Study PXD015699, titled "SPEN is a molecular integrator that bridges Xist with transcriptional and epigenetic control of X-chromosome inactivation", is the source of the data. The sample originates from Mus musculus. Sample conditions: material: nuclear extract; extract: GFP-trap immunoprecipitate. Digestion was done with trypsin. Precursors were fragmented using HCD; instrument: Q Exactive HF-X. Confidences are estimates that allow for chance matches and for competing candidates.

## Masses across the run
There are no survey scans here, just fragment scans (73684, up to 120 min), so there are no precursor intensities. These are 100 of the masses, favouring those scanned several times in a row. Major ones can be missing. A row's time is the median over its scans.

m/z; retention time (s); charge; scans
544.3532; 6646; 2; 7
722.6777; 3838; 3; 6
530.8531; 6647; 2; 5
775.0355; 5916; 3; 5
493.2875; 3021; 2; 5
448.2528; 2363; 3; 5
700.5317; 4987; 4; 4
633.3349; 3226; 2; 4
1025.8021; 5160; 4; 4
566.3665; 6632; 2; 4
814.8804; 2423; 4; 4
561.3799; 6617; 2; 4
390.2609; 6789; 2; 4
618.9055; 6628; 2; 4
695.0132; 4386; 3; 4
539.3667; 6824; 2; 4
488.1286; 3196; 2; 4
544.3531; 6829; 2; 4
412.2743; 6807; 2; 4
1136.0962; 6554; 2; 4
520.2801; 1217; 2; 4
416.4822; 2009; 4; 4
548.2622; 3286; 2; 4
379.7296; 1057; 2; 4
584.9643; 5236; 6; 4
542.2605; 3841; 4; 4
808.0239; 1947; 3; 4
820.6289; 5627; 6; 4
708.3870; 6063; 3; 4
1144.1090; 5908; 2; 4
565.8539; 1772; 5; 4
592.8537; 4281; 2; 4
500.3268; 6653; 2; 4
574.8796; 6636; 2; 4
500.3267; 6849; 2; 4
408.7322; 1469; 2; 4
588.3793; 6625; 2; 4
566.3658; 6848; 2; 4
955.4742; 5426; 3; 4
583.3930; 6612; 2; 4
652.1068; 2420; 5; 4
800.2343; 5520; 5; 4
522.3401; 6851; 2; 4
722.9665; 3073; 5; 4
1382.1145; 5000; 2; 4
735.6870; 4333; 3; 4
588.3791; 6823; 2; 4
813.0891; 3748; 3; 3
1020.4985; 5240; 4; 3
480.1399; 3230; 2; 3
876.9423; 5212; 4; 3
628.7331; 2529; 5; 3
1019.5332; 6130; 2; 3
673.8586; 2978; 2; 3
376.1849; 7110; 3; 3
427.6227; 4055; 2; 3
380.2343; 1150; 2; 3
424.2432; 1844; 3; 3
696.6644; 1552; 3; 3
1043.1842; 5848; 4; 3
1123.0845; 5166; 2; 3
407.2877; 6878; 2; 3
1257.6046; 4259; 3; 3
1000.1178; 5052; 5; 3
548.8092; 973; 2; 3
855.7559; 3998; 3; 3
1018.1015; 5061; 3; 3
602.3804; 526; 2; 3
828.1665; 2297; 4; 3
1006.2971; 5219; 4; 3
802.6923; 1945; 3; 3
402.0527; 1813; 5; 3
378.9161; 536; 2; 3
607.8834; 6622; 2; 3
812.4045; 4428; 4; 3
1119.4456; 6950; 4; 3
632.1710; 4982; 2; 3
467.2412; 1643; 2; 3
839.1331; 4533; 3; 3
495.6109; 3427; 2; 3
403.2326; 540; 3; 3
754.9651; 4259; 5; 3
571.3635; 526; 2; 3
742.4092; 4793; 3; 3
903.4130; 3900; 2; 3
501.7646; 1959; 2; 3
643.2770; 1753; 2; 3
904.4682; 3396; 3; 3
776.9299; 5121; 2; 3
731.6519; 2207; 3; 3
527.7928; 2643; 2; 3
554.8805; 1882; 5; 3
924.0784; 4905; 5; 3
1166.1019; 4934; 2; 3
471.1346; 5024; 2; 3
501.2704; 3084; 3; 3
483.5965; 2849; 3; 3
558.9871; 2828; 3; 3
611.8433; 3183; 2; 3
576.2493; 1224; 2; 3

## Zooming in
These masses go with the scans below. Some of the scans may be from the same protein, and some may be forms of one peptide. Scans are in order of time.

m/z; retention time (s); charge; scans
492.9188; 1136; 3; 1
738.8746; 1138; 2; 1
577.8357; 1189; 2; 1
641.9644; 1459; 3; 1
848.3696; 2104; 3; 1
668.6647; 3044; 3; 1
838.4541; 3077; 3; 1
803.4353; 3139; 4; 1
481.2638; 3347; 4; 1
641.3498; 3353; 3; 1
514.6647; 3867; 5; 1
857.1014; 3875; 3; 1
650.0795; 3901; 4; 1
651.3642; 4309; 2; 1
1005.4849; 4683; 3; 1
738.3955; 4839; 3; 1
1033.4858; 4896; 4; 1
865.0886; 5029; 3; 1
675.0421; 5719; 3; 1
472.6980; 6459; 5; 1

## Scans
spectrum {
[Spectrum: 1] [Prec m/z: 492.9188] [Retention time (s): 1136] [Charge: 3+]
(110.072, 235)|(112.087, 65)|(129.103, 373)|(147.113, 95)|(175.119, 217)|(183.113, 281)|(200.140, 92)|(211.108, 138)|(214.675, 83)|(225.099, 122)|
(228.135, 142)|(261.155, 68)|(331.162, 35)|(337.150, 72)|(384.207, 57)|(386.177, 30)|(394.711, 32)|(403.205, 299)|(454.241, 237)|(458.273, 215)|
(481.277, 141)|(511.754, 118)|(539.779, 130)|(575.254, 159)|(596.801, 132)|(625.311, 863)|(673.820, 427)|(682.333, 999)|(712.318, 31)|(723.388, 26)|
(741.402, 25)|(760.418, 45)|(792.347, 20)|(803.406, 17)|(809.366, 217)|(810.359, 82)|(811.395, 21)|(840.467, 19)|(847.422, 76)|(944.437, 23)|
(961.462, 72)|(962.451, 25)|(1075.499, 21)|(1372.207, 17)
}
Peaks accounted for: 682.33 is y12++, 625.31 is y11++, 673.82 is y12-NH3++, 403.21 is y3+, 110.07 is Imm-H, 809.37 is y7+, 175.12 is y1+, 575.25 is y5+, 228.14 is b2+, 211.11 is b2-NH3+, 596.80 is y10++, 539.78 is y9++, 200.14 is a2+, 112.09 is Imm-R-NH3, 712.32 is y6+, 386.18 is y3-NH3+, 792.35 is y7-NH3+
Suggested sequence: LNGNLRPHGDNNR
Assignment confidence: 0.99
From: Transcriptional repressor p66-beta (Gatad2b, Q8VHR5)

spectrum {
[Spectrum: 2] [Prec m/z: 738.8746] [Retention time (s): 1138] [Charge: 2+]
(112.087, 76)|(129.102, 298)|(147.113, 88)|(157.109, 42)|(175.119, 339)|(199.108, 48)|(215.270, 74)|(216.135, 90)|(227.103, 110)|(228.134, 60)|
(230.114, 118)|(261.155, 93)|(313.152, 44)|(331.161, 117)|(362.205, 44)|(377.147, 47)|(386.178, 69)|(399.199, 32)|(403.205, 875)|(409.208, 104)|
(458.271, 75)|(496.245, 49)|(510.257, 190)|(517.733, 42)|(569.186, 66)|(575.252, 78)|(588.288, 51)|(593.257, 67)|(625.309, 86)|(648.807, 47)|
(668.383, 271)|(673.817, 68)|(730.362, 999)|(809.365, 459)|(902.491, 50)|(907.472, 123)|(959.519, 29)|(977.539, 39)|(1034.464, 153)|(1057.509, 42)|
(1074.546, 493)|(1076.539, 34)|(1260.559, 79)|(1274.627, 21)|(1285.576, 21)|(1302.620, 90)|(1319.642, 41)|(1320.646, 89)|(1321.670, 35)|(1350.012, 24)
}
The same neutral mass as scan 1, at another charge and at about the same time. Recurring here: scan 1's b2+, y1+, y3+, y5+, y7+ and y11++.
Peaks accounted for: 730.36 is parent-NH3++, 403.21 is y3+, 1074.55 is b10+, 809.37 is y7+, 175.12 is y1+, 668.38 is b6+, 1302.62 is b12+, 625.31 is y11++, 575.25 is y5+, 112.09 is Imm-R-NH3, 386.18 is y3-NH3+, 673.82 is y12-NH3++, 228.13 is b2+, 588.29 is y10-NH3++, 902.49 is b8+, 1057.51 is b10-NH3+, 157.11 is y1-H2O+, 399.20 is b4+, 959.52 is b9+, 1274.63 is a12+
Suggested sequence: LNGNLRPHGDNNR
Assignment confidence: 0.99
From: Transcriptional repressor p66-beta (Gatad2b, Q8VHR5)

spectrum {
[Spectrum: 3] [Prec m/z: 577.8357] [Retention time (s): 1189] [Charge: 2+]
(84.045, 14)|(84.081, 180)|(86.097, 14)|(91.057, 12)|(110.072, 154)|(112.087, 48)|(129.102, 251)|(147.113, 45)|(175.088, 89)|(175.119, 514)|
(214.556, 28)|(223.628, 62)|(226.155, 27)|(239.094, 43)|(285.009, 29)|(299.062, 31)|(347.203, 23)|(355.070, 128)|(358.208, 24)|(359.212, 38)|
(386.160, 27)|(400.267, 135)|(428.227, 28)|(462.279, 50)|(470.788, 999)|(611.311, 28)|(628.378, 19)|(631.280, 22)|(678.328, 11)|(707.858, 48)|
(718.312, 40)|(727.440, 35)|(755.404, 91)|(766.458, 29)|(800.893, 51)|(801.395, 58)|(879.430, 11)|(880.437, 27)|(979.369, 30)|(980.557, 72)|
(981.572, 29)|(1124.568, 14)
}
Peaks accounted for: 470.79 is y8++, 175.12 is y1+, 84.08 is Imm-K-NH3, 400.27 is y3+, 755.40 is b7+, 980.56 is b9+, 462.28 is y8-NH3++, 112.09 is Imm-R-NH3, 727.44 is y6+, 428.23 is b4+, 226.16 is PK internal, 628.38 is y5+, 84.05 is Imm-E-H2O
Suggested sequence: VDGRVVEPKR
Assignment confidence: 0.95
From: Heterogeneous nuclear ribonucleoprotein A3 (Hnrnpa3, Q8BG05) (or a close relative)

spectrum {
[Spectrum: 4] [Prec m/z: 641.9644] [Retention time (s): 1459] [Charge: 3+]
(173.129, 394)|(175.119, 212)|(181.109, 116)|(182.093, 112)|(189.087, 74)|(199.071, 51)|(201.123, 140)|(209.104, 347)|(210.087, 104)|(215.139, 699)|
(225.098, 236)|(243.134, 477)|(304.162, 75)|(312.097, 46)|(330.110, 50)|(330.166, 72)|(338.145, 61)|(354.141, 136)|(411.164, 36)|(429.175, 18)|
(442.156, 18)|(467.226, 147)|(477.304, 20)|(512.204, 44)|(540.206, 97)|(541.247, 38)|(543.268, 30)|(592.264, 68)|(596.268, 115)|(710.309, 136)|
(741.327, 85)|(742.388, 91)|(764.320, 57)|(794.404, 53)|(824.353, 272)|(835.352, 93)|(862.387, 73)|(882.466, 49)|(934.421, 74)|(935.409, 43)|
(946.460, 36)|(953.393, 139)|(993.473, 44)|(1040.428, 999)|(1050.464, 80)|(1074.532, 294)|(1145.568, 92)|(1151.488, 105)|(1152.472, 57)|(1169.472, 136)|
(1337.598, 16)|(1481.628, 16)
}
Peaks accounted for: 173.13 is a2+, 201.12 is b2+, 741.33 is y15++, 1050.46 is y10+, 862.39 is y17++, 477.30 is y4+, 1481.63 is y15+, 1337.60 is y13+
Suggested sequence: TVLESGGETGDGDNDTTKK
Assignment confidence: 0.90
From: H/ACA ribonucleoprotein complex subunit DKC1 (Dkc1, Q9ESX5)
Probable co-eluting peptide: LESENNEYER (2+, m/z 641.78): 175.12 is y1+, 243.13 is b2+, 304.16 is y2+, 330.17 is b3+, 467.23 is y3+, 596.27 is y4+, 710.31 is y5+, 824.35 is y6+, 953.39 is y7+, 1040.43 is y8+, 1169.47 is y9+

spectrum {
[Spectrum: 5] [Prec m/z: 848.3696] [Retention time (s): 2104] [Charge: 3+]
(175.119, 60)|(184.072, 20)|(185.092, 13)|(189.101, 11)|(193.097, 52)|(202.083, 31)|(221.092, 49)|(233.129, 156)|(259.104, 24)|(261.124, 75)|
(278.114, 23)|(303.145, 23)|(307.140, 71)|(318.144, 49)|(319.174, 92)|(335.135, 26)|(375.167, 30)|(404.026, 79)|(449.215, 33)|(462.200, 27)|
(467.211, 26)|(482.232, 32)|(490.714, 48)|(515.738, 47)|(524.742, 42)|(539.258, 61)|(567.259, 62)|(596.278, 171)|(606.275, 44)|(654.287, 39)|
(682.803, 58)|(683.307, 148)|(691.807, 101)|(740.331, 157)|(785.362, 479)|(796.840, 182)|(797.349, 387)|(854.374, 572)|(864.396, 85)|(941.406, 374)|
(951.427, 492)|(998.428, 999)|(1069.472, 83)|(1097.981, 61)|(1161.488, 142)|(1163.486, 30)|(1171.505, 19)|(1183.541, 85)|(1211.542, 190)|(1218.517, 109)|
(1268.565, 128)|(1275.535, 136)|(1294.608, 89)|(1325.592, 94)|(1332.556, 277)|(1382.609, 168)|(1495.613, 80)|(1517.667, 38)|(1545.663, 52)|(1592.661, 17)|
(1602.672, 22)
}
Peaks accounted for: 998.43 is y12+, 854.37 is y10+, 951.43 is b11+, 797.35 is y9+, 941.41 is y11+, 1332.56 is y16+, 1211.54 is b13+, 796.84 is y18++, 596.28 is y6+, 1382.61 is b16+, 740.33 is y8+, 683.31 is y7+, 1161.49 is y13+, 1275.54 is y15+, 1268.57 is b14+, 1218.52 is y14+, 691.81 is b16++, 1325.59 is b15+, 319.17 is y3+, 1183.54 is a13+, 864.40 is b10+, 1069.47 is y24++, 1495.61 is y17+, 261.12 is y5-H2O++, 1097.98 is y25++, 539.26 is y5+, 175.12 is y1+, 682.80 is b16-H2O++, 193.10 is YG-CO internal, 1545.66 is b17+, 221.09 is YG internal, 318.14 is PYG internal, 490.71 is y12-H2O++, 515.74 is b12-H2O++, 606.28 is b13++, 524.74 is b12++, 654.29 is b15-H2O++, 1517.67 is a17+, 482.23 is y4+, 202.08 is b3+, 375.17 is PYGG internal, 462.20 is y11-H2O++, 335.14 is YGGG internal, 467.21 is b11-H2O++, 259.10 is GSGG internal, 278.11 is YGG internal, 1602.67 is b18+, 184.07 is b3-H2O+, 1171.51 is y26++, 1592.66 is y18+, 185.09 is SP internal
Suggested sequence: GGSFGGR[Methyl]SSGSPYGGGYGSGGGSGGYGSR
Assignment confidence: 0.80
From: Heterogeneous nuclear ribonucleoprotein A3 (Hnrnpa3, Q8BG05), if the peptide is right

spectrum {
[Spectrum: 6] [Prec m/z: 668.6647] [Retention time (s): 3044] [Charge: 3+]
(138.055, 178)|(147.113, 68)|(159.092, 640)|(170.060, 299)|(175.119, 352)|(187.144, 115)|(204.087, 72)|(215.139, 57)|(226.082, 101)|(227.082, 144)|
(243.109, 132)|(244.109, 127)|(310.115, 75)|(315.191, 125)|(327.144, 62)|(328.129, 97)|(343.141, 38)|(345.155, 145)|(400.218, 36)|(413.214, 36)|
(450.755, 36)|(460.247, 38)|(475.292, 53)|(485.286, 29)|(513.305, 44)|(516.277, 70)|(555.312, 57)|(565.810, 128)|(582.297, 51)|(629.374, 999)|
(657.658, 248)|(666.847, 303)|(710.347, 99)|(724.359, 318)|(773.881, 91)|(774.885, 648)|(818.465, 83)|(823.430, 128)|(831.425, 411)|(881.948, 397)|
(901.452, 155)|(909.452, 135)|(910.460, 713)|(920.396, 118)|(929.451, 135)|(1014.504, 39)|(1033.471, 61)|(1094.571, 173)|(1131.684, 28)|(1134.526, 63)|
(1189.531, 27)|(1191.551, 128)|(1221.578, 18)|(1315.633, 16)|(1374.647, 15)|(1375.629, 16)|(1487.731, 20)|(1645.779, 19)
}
Peaks accounted for: 629.37 is y5+, 159.09 is Imm-W, 175.12 is y1+, 345.16 is b3+, 909.45 is y16++, 244.11 is b2+, 315.19 is y5++, 773.88 is y13++, 327.14 is b3-H2O+, 450.76 is y7++
Suggested sequence: WGTLTD[Dehydrated]CVVM[Oxidation]RDPQTKR
Assignment confidence: 0.20
Other candidates: WGTLT[Dehydrated]DCVVM[Oxidation]RDPQTKR (confidence 0.15)
Positional isomers that this scan does not fully resolve.
From: Heterogeneous nuclear ribonucleoprotein A3 (Hnrnpa3, Q8BG05), if the peptide is right

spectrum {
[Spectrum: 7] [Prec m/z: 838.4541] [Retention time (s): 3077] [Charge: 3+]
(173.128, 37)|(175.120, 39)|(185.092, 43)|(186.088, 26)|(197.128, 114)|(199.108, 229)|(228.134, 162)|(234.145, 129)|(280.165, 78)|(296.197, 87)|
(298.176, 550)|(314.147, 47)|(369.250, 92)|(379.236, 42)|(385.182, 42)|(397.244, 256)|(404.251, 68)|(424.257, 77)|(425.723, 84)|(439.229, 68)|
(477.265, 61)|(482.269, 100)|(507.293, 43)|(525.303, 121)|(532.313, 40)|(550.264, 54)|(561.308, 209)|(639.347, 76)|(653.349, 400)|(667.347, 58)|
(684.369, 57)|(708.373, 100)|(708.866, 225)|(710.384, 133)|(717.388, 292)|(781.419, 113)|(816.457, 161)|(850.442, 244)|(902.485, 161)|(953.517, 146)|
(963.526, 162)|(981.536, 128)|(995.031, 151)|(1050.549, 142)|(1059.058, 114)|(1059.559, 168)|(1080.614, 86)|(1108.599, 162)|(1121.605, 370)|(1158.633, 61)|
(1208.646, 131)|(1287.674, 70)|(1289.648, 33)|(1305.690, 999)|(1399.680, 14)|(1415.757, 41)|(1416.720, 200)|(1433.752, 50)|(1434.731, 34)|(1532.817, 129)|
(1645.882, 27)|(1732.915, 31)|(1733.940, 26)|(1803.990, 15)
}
Peaks accounted for: 298.18 is b3+, 653.35 is y13++, 1121.61 is y11+, 717.39 is y7+, 397.24 is b4+, 850.44 is b9-H2O+, 199.11 is b2+, 708.87 is y14-NH3++, 561.31 is y11++, 1416.72 is y14-NH3+, 1059.56 is y21++ isotope, 1108.60 is y22++, 228.13 is VQ internal, 963.53 is b10-H2O+, 902.49 is y18++, 816.46 is y8+, 995.03 is y20++, 953.52 is y9+, 1050.55 is y21-NH3++, 710.38 is b7+, 234.15 is y2+, 1532.82 is y15+, 981.54 is b10+, 525.30 is b5+, 1059.06 is y21++, 197.13 is PV internal, 781.42 is b8+, 708.37 is y14-H2O++, 369.25 is a4+, 296.20 is PVV internal, 1080.61 is b11+, 280.17 is b3-H2O+, 424.26 is PVVQ internal, 639.35 is b6+, 1287.67 is y13-H2O+, 404.25 is y4+, 477.27 is y9++, 1433.75 is y14+, 314.15 is QNA internal, 507.29 is b5-H2O+, 185.09 is PS internal, 385.18 is QNAA internal, 379.24 is b4-H2O+, 532.31 is y5+, 186.09 is NA internal, 1803.99 is y18+
Suggested sequence: TPVVQNAASIVQPSPAHVGQQGLSK
Assignment confidence: 0.99
From: Transcriptional repressor p66-beta (Gatad2b, Q8VHR5)

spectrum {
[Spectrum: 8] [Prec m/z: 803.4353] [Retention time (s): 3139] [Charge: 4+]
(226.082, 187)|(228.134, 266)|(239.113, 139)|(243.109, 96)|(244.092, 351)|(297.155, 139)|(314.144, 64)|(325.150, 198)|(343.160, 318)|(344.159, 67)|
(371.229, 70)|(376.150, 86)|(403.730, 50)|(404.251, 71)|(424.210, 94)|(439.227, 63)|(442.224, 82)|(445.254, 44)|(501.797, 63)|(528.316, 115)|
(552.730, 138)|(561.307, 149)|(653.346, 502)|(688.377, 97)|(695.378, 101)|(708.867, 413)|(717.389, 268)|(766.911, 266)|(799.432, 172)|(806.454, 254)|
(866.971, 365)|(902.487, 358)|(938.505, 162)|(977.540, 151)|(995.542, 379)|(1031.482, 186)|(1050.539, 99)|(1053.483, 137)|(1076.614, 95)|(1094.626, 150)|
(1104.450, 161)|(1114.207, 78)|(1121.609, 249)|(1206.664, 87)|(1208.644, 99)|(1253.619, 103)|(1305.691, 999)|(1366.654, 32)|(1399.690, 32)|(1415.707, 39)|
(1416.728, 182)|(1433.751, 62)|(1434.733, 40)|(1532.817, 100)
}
Relative to scan 7, the neutral mass is about 697.37 Da heavier. Recurring here: scan 7's y4+, y7+, y11+, y11++, y13++, y14+, y15+ and y18++. Shifted by that mass: scan 7's b3+ to 995.54 (b9+ here), b4+ to 1094.63 (b10+ here).
Peaks accounted for: 1305.69 is y13+, 653.35 is y13++, 708.87 is y14-NH3++, 995.54 is b9+, 866.97 is y17++, 902.49 is y18++, 244.09 is b2+, 343.16 is b3+, 717.39 is y7+, 766.91 is y15++, 228.13 is VQ internal, 1121.61 is y11+, 325.15 is b3-H2O+, 226.08 is b2-H2O+, 1416.73 is y14-NH3+, 799.43 is b7+, 977.54 is b9-H2O+, 1094.63 is b10+, 561.31 is y11++, 695.38 is b13-H2O++, 1532.82 is y15+, 1208.64 is y12+, 1050.54 is y21-NH3++, 243.11 is QN internal, 1076.61 is b10-H2O+, 1206.66 is y24++, 442.22 is b4+, 404.25 is y4+, 371.23 is ASIV internal, 344.16 is NAAS internal, 314.14 is QNA internal, 1433.75 is y14+
Suggested sequence: ENVVQKTPVVQNAASIVQPSPAHVGQQGLSK
Assignment confidence: 0.99
From: Transcriptional repressor p66-beta (Gatad2b, Q8VHR5)

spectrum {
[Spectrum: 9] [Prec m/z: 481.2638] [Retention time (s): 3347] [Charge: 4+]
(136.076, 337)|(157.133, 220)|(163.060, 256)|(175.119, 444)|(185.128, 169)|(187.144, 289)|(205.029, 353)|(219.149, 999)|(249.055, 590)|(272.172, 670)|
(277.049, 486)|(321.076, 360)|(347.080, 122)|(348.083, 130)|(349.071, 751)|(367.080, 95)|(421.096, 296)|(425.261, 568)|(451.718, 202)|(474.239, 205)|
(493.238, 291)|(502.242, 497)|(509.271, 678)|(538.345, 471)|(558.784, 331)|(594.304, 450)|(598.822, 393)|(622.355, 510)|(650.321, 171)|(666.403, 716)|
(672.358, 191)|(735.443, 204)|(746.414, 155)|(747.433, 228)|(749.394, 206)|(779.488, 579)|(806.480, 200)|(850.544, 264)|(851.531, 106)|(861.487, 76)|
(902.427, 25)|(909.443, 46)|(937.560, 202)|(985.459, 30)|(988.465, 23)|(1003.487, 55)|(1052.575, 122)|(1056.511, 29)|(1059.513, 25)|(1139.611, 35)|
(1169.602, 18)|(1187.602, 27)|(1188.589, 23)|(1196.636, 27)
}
Peaks accounted for: 509.27 is y4+, 622.36 is y5+, 502.24 is b9++, 594.30 is b11++, 558.78 is b10++, 493.24 is b9-H2O++, 735.44 is y6+, 451.72 is b8++, 806.48 is y7+, 1003.49 is b9+, 985.46 is b9-H2O+, 1187.60 is b11+, 902.43 is b8+, 1169.60 is b11-H2O+
Suggested sequence: KGTSREDQTLALLSQFK
Assignment confidence: 0.90
From: Spliceosome-associated protein CWC27 homolog (Cwc27, Q3TKY6)
Probable co-eluting peptide: VFGSDSALQIHLR (3+, m/z 481.60): 175.12 is y1+, 425.26 is y3+, 538.35 is y4+, 666.40 is y5+, 779.49 is y6+, 937.56 is y8+, 1139.61 is y10+, 1196.64 is y11+

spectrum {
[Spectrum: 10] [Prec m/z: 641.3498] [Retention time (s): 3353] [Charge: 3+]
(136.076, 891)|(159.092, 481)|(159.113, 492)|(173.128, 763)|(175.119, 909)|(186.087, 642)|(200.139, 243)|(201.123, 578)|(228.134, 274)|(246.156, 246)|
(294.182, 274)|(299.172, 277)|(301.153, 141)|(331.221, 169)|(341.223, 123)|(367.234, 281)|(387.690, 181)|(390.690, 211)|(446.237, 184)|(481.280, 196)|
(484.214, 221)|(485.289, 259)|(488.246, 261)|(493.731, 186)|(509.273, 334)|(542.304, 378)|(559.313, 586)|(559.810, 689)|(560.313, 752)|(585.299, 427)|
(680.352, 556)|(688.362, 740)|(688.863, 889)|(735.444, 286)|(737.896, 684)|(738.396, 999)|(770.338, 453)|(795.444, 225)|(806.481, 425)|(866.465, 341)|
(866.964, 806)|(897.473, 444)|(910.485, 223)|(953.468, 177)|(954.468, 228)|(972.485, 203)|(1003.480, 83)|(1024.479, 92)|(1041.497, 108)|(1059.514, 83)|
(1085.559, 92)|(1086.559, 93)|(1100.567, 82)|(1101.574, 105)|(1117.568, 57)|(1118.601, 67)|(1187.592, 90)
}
Same neutral mass as scan 9, at another charge and at about the same time. The peaks in common include that scan's b9+, b11+, y4+, y6+ and y7+.
Peaks accounted for: 688.86 is y12-NH3++ isotope, 688.36 is y12-NH3++, 897.47 is y16++, 585.30 is b11-H2O++, 806.48 is y7+, 509.27 is y4+, 735.44 is y6+, 294.18 is y2+, 493.73 is b9-NH3++, 387.69 is b7++, 1187.59 is b11+, 1003.48 is b9+
Suggested sequence: KGTSREDQTLALLSQFK
Assignment confidence: 0.90
From: Spliceosome-associated protein CWC27 homolog (Cwc27, Q3TKY6)

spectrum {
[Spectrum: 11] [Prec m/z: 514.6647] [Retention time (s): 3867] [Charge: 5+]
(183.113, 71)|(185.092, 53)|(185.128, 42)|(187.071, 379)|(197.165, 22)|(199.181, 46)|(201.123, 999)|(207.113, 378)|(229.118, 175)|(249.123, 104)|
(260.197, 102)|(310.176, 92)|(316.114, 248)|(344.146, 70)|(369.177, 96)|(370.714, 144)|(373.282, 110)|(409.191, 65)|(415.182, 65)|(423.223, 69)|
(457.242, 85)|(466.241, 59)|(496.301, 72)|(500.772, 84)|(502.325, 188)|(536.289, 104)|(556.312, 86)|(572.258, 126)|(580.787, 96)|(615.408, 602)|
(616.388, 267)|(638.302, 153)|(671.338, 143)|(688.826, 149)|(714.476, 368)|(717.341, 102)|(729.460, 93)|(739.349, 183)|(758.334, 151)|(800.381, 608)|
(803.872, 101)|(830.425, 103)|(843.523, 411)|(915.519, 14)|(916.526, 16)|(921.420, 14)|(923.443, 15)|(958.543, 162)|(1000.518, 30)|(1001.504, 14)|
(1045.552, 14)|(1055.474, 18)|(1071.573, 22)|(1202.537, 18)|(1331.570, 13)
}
Peaks accounted for: 616.39 is b6+, 739.35 is y12++, 638.30 is y10++, 688.83 is y11++, 803.87 is y13++, 580.79 is y9++, 729.46 is b7+, 423.22 is y3+, 1045.55 is y8+
Suggested sequence: KLFIGGLSFETTDDSLREHFEK
Assignment confidence: 0.90
From: Heterogeneous nuclear ribonucleoprotein A3 (Hnrnpa3, Q8BG05)
Probable co-eluting peptide: ADEVLEILK (2+, m/z 515.29): 187.07 is b2+, 260.20 is y2+, 316.11 is b3+, 373.28 is y3+, 415.18 is b4+, 502.33 is y4+, 615.41 is y5+, 714.48 is y6+, 843.52 is y7+, 958.54 is y8+

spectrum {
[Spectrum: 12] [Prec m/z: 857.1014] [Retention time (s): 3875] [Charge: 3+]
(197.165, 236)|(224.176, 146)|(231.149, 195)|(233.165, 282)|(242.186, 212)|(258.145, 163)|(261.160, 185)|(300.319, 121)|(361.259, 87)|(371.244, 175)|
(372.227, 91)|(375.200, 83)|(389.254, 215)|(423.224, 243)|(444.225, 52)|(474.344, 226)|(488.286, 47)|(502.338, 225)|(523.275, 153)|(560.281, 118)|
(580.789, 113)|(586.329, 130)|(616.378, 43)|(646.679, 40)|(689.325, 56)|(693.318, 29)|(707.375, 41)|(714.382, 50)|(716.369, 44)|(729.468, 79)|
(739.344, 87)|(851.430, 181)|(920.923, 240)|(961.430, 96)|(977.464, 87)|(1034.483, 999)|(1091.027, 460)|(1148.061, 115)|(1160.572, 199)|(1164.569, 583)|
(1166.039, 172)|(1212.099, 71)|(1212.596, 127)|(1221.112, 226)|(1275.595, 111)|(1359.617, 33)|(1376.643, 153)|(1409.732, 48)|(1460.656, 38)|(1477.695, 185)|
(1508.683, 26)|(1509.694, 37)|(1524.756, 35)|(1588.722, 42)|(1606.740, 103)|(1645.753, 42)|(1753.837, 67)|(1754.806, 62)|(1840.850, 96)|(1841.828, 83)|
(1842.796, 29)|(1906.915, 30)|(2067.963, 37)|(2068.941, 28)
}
Same neutral mass as scan 11, in a different charge state and at about the same time. Shared peaks include that scan's b6+, b7+, y3+, y9++ and y12++.
Peaks accounted for: 1034.48 is y18++, 1164.57 is y20++, 1091.03 is y19++, 233.17 is LF-CO internal, 423.22 is y3+, 920.92 is y15++, 474.34 is a4+, 1221.11 is y21++, 502.34 is b4+, 389.25 is b3+, 242.19 is b2+, 1160.57 is y9+, 1477.70 is y12+, 261.16 is LF internal, 851.43 is parent-NH3+++, 371.24 is b3-H2O+, 258.15 is y2-H2O+, 523.28 is y8++, 1376.64 is y11+, 224.18 is b2-H2O+, 1212.60 is y21-NH3++, 560.28 is y4+, 580.79 is y9++, 1275.60 is y10+, 1606.74 is y13+, 1840.85 is y15+, 372.23 is b3-NH3+, 739.34 is y12++, 977.46 is y16++, 361.26 is a3+, 375.20 is FIGG internal, 729.47 is b7+, 1212.10 is b21++, 689.33 is y5+, 1409.73 is b13+, 616.38 is b6+, 1588.72 is y13-H2O+, 1460.66 is y12-NH3+, 2067.96 is y18+, 1524.76 is b14+, 1359.62 is y11-NH3+
Suggested sequence: KLFIGGLSFETTDDSLREHFEK
Assignment confidence: 0.99
From: Heterogeneous nuclear ribonucleoprotein A3 (Hnrnpa3, Q8BG05)

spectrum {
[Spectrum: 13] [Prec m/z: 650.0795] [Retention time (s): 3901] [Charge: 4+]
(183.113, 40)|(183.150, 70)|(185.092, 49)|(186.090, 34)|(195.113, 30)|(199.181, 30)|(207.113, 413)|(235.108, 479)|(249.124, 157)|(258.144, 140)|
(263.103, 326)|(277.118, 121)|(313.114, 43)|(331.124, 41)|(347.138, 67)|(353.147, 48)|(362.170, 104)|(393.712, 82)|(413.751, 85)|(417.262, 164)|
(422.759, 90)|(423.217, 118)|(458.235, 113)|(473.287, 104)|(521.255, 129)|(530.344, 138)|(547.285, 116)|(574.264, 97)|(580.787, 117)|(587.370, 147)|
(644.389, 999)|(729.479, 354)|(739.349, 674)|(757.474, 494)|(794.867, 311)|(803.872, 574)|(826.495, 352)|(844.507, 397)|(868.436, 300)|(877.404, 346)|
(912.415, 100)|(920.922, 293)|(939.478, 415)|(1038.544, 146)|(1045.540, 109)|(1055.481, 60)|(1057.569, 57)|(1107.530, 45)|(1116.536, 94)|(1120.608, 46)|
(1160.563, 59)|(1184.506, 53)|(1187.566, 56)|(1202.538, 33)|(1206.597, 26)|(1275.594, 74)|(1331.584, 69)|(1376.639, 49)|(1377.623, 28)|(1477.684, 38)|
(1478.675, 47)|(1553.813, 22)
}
Peaks accounted for: 644.39 is b6+, 739.35 is y12++, 803.87 is y13++, 757.47 is b7+, 235.11 is SF internal, 207.11 is SF-CO internal, 844.51 is b8+, 826.50 is b8-H2O+, 877.40 is y14++, 794.87 is y13-H2O++, 868.44 is b16-NH3++, 920.92 is y15++, 249.12 is FE-CO internal, 258.14 is y2-H2O+, 530.34 is b4+, 277.12 is FE internal, 423.22 is y3+, 580.79 is y9++, 1045.54 is y8+, 912.42 is y15-NH3++, 413.75 is b8-H2O++, 1275.59 is y10+, 1160.56 is y9+, 1376.64 is y11+, 1478.68 is y12+ isotope, 1120.61 is b10+, 1477.68 is y12+
Suggested sequence: [Formyl]-KLFIGGLSFETTDDSLREHFEK
Assignment confidence: 0.45
From: Heterogeneous nuclear ribonucleoprotein A3 (Hnrnpa3, Q8BG05), if the peptide is right

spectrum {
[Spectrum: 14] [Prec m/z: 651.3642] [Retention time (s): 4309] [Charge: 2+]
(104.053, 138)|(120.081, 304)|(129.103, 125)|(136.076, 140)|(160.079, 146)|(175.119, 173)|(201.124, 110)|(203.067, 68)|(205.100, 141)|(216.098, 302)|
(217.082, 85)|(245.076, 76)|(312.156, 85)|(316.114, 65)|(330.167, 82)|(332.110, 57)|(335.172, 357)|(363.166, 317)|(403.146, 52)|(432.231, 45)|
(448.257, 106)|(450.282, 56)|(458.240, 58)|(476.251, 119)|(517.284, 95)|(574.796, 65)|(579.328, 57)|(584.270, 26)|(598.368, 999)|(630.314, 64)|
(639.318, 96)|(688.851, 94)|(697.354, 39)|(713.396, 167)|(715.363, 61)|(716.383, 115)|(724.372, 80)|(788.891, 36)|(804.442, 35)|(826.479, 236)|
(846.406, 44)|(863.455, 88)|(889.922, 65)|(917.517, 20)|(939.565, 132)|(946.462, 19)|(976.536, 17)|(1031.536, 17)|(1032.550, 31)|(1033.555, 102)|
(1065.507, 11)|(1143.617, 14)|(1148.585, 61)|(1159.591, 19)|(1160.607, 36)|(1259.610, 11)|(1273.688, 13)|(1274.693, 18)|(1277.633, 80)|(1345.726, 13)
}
Peaks accounted for: none
Suggested sequence: none found

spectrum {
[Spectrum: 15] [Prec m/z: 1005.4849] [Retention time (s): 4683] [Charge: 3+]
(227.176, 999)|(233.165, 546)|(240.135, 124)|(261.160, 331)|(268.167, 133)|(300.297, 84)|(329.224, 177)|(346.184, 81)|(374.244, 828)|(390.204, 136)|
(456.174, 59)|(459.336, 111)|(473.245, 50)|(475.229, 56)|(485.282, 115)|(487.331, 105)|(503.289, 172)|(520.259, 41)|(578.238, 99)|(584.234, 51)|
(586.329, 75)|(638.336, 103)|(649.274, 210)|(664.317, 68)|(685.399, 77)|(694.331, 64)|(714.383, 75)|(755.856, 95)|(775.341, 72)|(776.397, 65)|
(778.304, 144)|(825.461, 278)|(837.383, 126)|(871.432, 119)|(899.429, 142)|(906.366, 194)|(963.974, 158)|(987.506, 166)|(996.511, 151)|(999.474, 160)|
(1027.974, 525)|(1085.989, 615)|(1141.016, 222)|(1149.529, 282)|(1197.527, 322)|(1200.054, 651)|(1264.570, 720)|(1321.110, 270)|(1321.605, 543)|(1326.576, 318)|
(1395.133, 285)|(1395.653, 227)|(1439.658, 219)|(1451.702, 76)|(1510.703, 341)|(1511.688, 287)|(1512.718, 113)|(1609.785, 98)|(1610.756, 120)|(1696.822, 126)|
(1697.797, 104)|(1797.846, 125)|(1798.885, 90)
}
Peaks accounted for: 227.18 is b2+, 374.24 is b3+, 1264.57 is y23++, 1200.05 is y22++, 233.17 is LF-CO internal, 1321.61 is y24++ isotope, 1027.97 is y19++, 1510.70 is y13+, 261.16 is LF internal, 1197.53 is y10+, 1326.58 is y11+, 1149.53 is y21++, 1321.11 is y24++, 1141.02 is y21-NH3++, 1439.66 is y12+, 649.27 is y6+, 906.37 is y8+, 503.29 is LFIE internal, 999.47 is y18++, 778.30 is y7+, 899.43 is y16++, 390.20 is FIE internal, 1696.82 is y15+, 1797.85 is y16+, 459.34 is a4+, 487.33 is b4+, 578.24 is y5+, 1609.79 is y14+, 755.86 is y13++, 346.18 is y3+, 475.23 is y4+
Suggested sequence: LLFIETQDGAETSVALEKYQEACENGR
Assignment confidence: 0.99
From: General transcription and DNA repair factor IIH helicase subunit XPD (Ercc2, O08811)

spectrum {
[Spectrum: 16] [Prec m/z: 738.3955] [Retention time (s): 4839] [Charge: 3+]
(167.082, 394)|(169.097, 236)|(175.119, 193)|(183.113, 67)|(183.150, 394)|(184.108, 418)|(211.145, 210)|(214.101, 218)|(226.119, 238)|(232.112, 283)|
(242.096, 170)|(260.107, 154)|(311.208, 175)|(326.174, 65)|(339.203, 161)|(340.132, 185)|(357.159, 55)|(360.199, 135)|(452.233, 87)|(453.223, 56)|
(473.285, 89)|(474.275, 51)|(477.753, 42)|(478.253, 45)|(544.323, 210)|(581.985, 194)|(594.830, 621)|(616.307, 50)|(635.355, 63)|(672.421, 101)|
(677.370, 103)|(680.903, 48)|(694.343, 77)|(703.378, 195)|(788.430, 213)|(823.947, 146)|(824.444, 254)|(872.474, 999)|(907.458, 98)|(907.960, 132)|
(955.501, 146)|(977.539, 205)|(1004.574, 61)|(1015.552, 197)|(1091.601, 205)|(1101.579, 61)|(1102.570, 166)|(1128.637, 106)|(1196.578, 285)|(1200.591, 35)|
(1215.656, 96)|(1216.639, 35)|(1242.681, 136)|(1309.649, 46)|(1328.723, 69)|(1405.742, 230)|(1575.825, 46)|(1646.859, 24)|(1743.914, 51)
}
Peaks accounted for: 872.47 is y16++, 183.15 is PL-CO internal, 232.11 is a2+, 824.44 is y15++ isotope, 226.12 is PAG internal, 169.10 is PA internal, 1405.74 is y12+, 788.43 is y14++, 544.32 is y5+, 211.15 is PL internal, 977.54 is y18++, 1015.55 is y9+, 703.38 is y12++, 175.12 is y1+, 340.13 is b3-NH3+, 242.10 is b2-H2O+, 339.20 is LPAG internal, 260.11 is b2+, 823.95 is y15++, 1242.68 is y11+, 360.20 is y3+, 1128.64 is y10+, 672.42 is y6+, 473.29 is y4+, 452.23 is b4-H2O+, 453.22 is b4-NH3+, 357.16 is b3+, 616.31 is PAGIYN internal
Suggested sequence: QMPLPAGIYNLDDLKALGQR
Assignment confidence: 0.99
From: General transcription and DNA repair factor IIH helicase subunit XPD (Ercc2, O08811)

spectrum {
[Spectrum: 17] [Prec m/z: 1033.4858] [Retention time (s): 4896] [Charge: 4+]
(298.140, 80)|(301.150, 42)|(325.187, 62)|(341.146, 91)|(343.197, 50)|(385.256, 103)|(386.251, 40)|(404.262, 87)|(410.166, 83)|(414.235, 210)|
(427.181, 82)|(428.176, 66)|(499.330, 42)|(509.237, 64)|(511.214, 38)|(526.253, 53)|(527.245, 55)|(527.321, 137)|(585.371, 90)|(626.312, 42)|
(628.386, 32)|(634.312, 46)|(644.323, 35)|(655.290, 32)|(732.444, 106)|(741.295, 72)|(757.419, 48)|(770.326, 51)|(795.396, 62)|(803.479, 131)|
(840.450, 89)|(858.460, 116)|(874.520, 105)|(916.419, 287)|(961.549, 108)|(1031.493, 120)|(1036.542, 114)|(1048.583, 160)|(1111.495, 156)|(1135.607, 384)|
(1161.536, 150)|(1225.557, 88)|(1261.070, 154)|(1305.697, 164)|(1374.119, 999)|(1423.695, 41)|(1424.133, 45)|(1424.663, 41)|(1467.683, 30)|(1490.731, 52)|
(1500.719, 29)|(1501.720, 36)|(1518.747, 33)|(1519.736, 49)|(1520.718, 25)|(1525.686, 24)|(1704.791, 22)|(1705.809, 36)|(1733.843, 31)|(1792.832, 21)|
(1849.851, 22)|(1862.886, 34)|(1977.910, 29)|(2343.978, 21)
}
Peaks accounted for: 1374.12 is y23++, 1135.61 is y9+, 916.42 is y23+++, 414.24 is b4+, 1111.50 is y18++, 1261.07 is y21++, 527.32 is b5+, 858.46 is b8+, 1036.54 is y8+, 341.15 is PEN internal, 840.45 is b8-H2O+, 1225.56 is y20++, 404.26 is y3+, 427.18 is PEAE internal, 298.14 is PEA internal, 428.18 is PENS internal, 325.19 is b3-H2O+, 795.40 is y6+, 527.25 is PENSV internal, 526.25 is PEAEV internal, 1490.73 is y12+, 343.20 is b3+, 301.15 is TQA internal, 386.25 is y3-H2O+, 1862.89 is y15+, 655.29 is PEAEVE internal, 1733.84 is y14+, 1977.91 is y16+
Suggested sequence: LTQAITETPENSVPEAEVEDDEGWMSHVLQFEDKTR
Assignment confidence: 0.90
From: Spliceosome-associated protein CWC27 homolog (Cwc27, Q3TKY6)

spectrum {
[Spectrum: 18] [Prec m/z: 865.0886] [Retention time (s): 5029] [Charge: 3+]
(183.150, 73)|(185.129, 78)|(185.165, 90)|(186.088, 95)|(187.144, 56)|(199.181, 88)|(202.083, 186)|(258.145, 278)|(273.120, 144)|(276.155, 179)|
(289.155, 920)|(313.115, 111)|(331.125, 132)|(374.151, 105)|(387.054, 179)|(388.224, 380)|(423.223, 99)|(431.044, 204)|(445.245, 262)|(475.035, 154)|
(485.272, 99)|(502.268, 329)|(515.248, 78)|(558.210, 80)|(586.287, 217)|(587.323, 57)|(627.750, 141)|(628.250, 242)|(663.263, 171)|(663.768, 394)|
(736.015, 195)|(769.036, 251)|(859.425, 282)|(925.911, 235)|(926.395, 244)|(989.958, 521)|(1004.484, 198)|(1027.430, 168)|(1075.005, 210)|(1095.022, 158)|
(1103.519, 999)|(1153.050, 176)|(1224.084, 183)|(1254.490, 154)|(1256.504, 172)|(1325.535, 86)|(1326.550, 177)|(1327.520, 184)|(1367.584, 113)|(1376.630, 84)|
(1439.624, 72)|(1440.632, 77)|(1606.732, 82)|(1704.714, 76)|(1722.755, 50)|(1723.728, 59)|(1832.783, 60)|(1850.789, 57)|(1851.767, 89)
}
Peaks accounted for: 1103.52 is y18++, 289.16 is b2+, 989.96 is y15++, 388.22 is b3+, 502.27 is b5+, 859.43 is parent-NH3+++, 258.15 is y2-H2O+, 445.25 is b4+, 769.04 is y19+++, 925.91 is y14++, 586.29 is y4+, 1075.01 is y17++, 1004.48 is b17++, 736.02 is y18+++, 1224.08 is b20++, 276.16 is y2+, 1153.05 is y19++, 1095.02 is y18-NH3++, 423.22 is y3+, 1376.63 is y10+, 1606.73 is y12+, 1704.71 is y13-NH3+, 1832.78 is y14-H2O+, 1850.79 is y14+
Suggested sequence: [Formyl]-IFVGGIKEDTEEYNLRDYFEK
Assignment confidence: 0.90
From: Heterogeneous nuclear ribonucleoprotein A3 (Hnrnpa3, Q8BG05)

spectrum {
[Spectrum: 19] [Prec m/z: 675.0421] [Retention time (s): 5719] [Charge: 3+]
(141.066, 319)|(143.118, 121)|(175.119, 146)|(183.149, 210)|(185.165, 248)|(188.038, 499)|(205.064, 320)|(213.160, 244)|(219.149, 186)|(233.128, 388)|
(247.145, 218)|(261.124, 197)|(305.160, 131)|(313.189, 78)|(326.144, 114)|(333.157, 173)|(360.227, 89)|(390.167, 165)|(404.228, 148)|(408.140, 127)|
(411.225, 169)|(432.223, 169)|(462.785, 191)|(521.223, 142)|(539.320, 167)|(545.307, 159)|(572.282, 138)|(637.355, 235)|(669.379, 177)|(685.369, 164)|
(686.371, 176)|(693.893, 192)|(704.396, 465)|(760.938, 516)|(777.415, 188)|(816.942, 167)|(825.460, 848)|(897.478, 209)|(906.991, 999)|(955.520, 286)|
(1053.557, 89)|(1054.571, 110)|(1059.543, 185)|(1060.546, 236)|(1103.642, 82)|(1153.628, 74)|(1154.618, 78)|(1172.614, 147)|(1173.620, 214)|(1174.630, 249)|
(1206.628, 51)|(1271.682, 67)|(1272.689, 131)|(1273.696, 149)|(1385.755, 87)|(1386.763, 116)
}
Peaks accounted for: 906.99 is y14++, 825.46 is y13++, 760.94 is y12++, 704.40 is y11++, 955.52 is y15++, 183.15 is a2+, 897.48 is b8-NH3+, 816.94 is y13-NH3++, 390.17 is PYE internal, 175.12 is y1+, 1206.63 is y9-NH3+
Suggested sequence: LPYELAINIFQYLNRR
Assignment confidence: 0.90
From: F-box/WD repeat-containing protein 8 (Fbxw8, Q8BIA4)
Probable co-eluting peptide: GM[Oxidation]GGAFVLVLYDEIKKYT (3+, m/z 674.02): 205.06 is b2+, 411.23 is y3+, 539.32 is y4+, 1172.61 is y9+, 1271.68 is y10+

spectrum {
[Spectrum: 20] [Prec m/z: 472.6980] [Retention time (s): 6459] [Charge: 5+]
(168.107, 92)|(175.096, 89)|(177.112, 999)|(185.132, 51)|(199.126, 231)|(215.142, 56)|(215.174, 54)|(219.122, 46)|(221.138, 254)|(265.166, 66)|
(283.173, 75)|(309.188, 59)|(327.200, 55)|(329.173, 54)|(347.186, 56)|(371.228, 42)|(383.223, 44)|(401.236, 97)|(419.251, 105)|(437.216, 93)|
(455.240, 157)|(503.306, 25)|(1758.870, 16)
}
Peaks accounted for: none
Suggested sequence: unknown

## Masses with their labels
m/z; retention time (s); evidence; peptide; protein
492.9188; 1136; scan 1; LNGNLRPHGDNNR; Gatad2b
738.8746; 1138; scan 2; LNGNLRPHGDNNR; Gatad2b
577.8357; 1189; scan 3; VDGRVVEPKR; Hnrnpa3 (or a close relative)
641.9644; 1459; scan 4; TVLESGGETGDGDNDTTKK; Dkc1
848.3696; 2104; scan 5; GGSFGGR[Methyl]SSGSPYGGGYGSGGGSGGYGSR (uncertain); Hnrnpa3, if the peptide is right
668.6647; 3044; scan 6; WGTLTD[Dehydrated]CVVM[Oxidation]RDPQTKR (only a guess); Hnrnpa3, if the peptide is right
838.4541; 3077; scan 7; TPVVQNAASIVQPSPAHVGQQGLSK; Gatad2b
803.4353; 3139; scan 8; ENVVQKTPVVQNAASIVQPSPAHVGQQGLSK; Gatad2b
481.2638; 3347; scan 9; KGTSREDQTLALLSQFK; Cwc27
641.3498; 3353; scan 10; KGTSREDQTLALLSQFK; Cwc27
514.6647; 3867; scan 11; KLFIGGLSFETTDDSLREHFEK; Hnrnpa3
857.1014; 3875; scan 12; KLFIGGLSFETTDDSLREHFEK; Hnrnpa3
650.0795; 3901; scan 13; [Formyl]-KLFIGGLSFETTDDSLREHFEK (only a guess); Hnrnpa3, if the peptide is right
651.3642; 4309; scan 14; no label; -
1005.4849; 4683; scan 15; LLFIETQDGAETSVALEKYQEACENGR; Ercc2
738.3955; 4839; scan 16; QMPLPAGIYNLDDLKALGQR; Ercc2
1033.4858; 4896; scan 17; LTQAITETPENSVPEAEVEDDEGWMSHVLQFEDKTR; Cwc27
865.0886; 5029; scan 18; [Formyl]-IFVGGIKEDTEEYNLRDYFEK; Hnrnpa3
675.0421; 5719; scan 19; LPYELAINIFQYLNRR; Fbxw8
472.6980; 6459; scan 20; no label; -

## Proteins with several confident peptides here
- Scans 1, 2, 7 and 8: 3 peptides of Transcriptional repressor p66-beta (Gatad2b, Q8VHR5). These scans cover residues 79-91 and 195-225 of its 594 residues.
- Scans 3, 11, 12 and 18: 3 peptides of Heterogeneous nuclear ribonucleoprotein A3 (Hnrnpa3, Q8BG05). These scans cover residues 36-57, 100-109 and 128-148 of its 379 residues. 1 of the peptides could also come from a close relative. Scans 5, 6 and 13 may belong here too.
- Scans 9, 10 and 17: 2 peptides of Spliceosome-associated protein CWC27 homolog (Cwc27, Q3TKY6). These scans cover residues 374-390 and 393-428 of its 469 residues.
- Scans 15 and 16: 2 peptides of General transcription and DNA repair factor IIH helicase subunit XPD (Ercc2, O08811). These scans cover residues 167-186 and 566-592 of its 760 residues.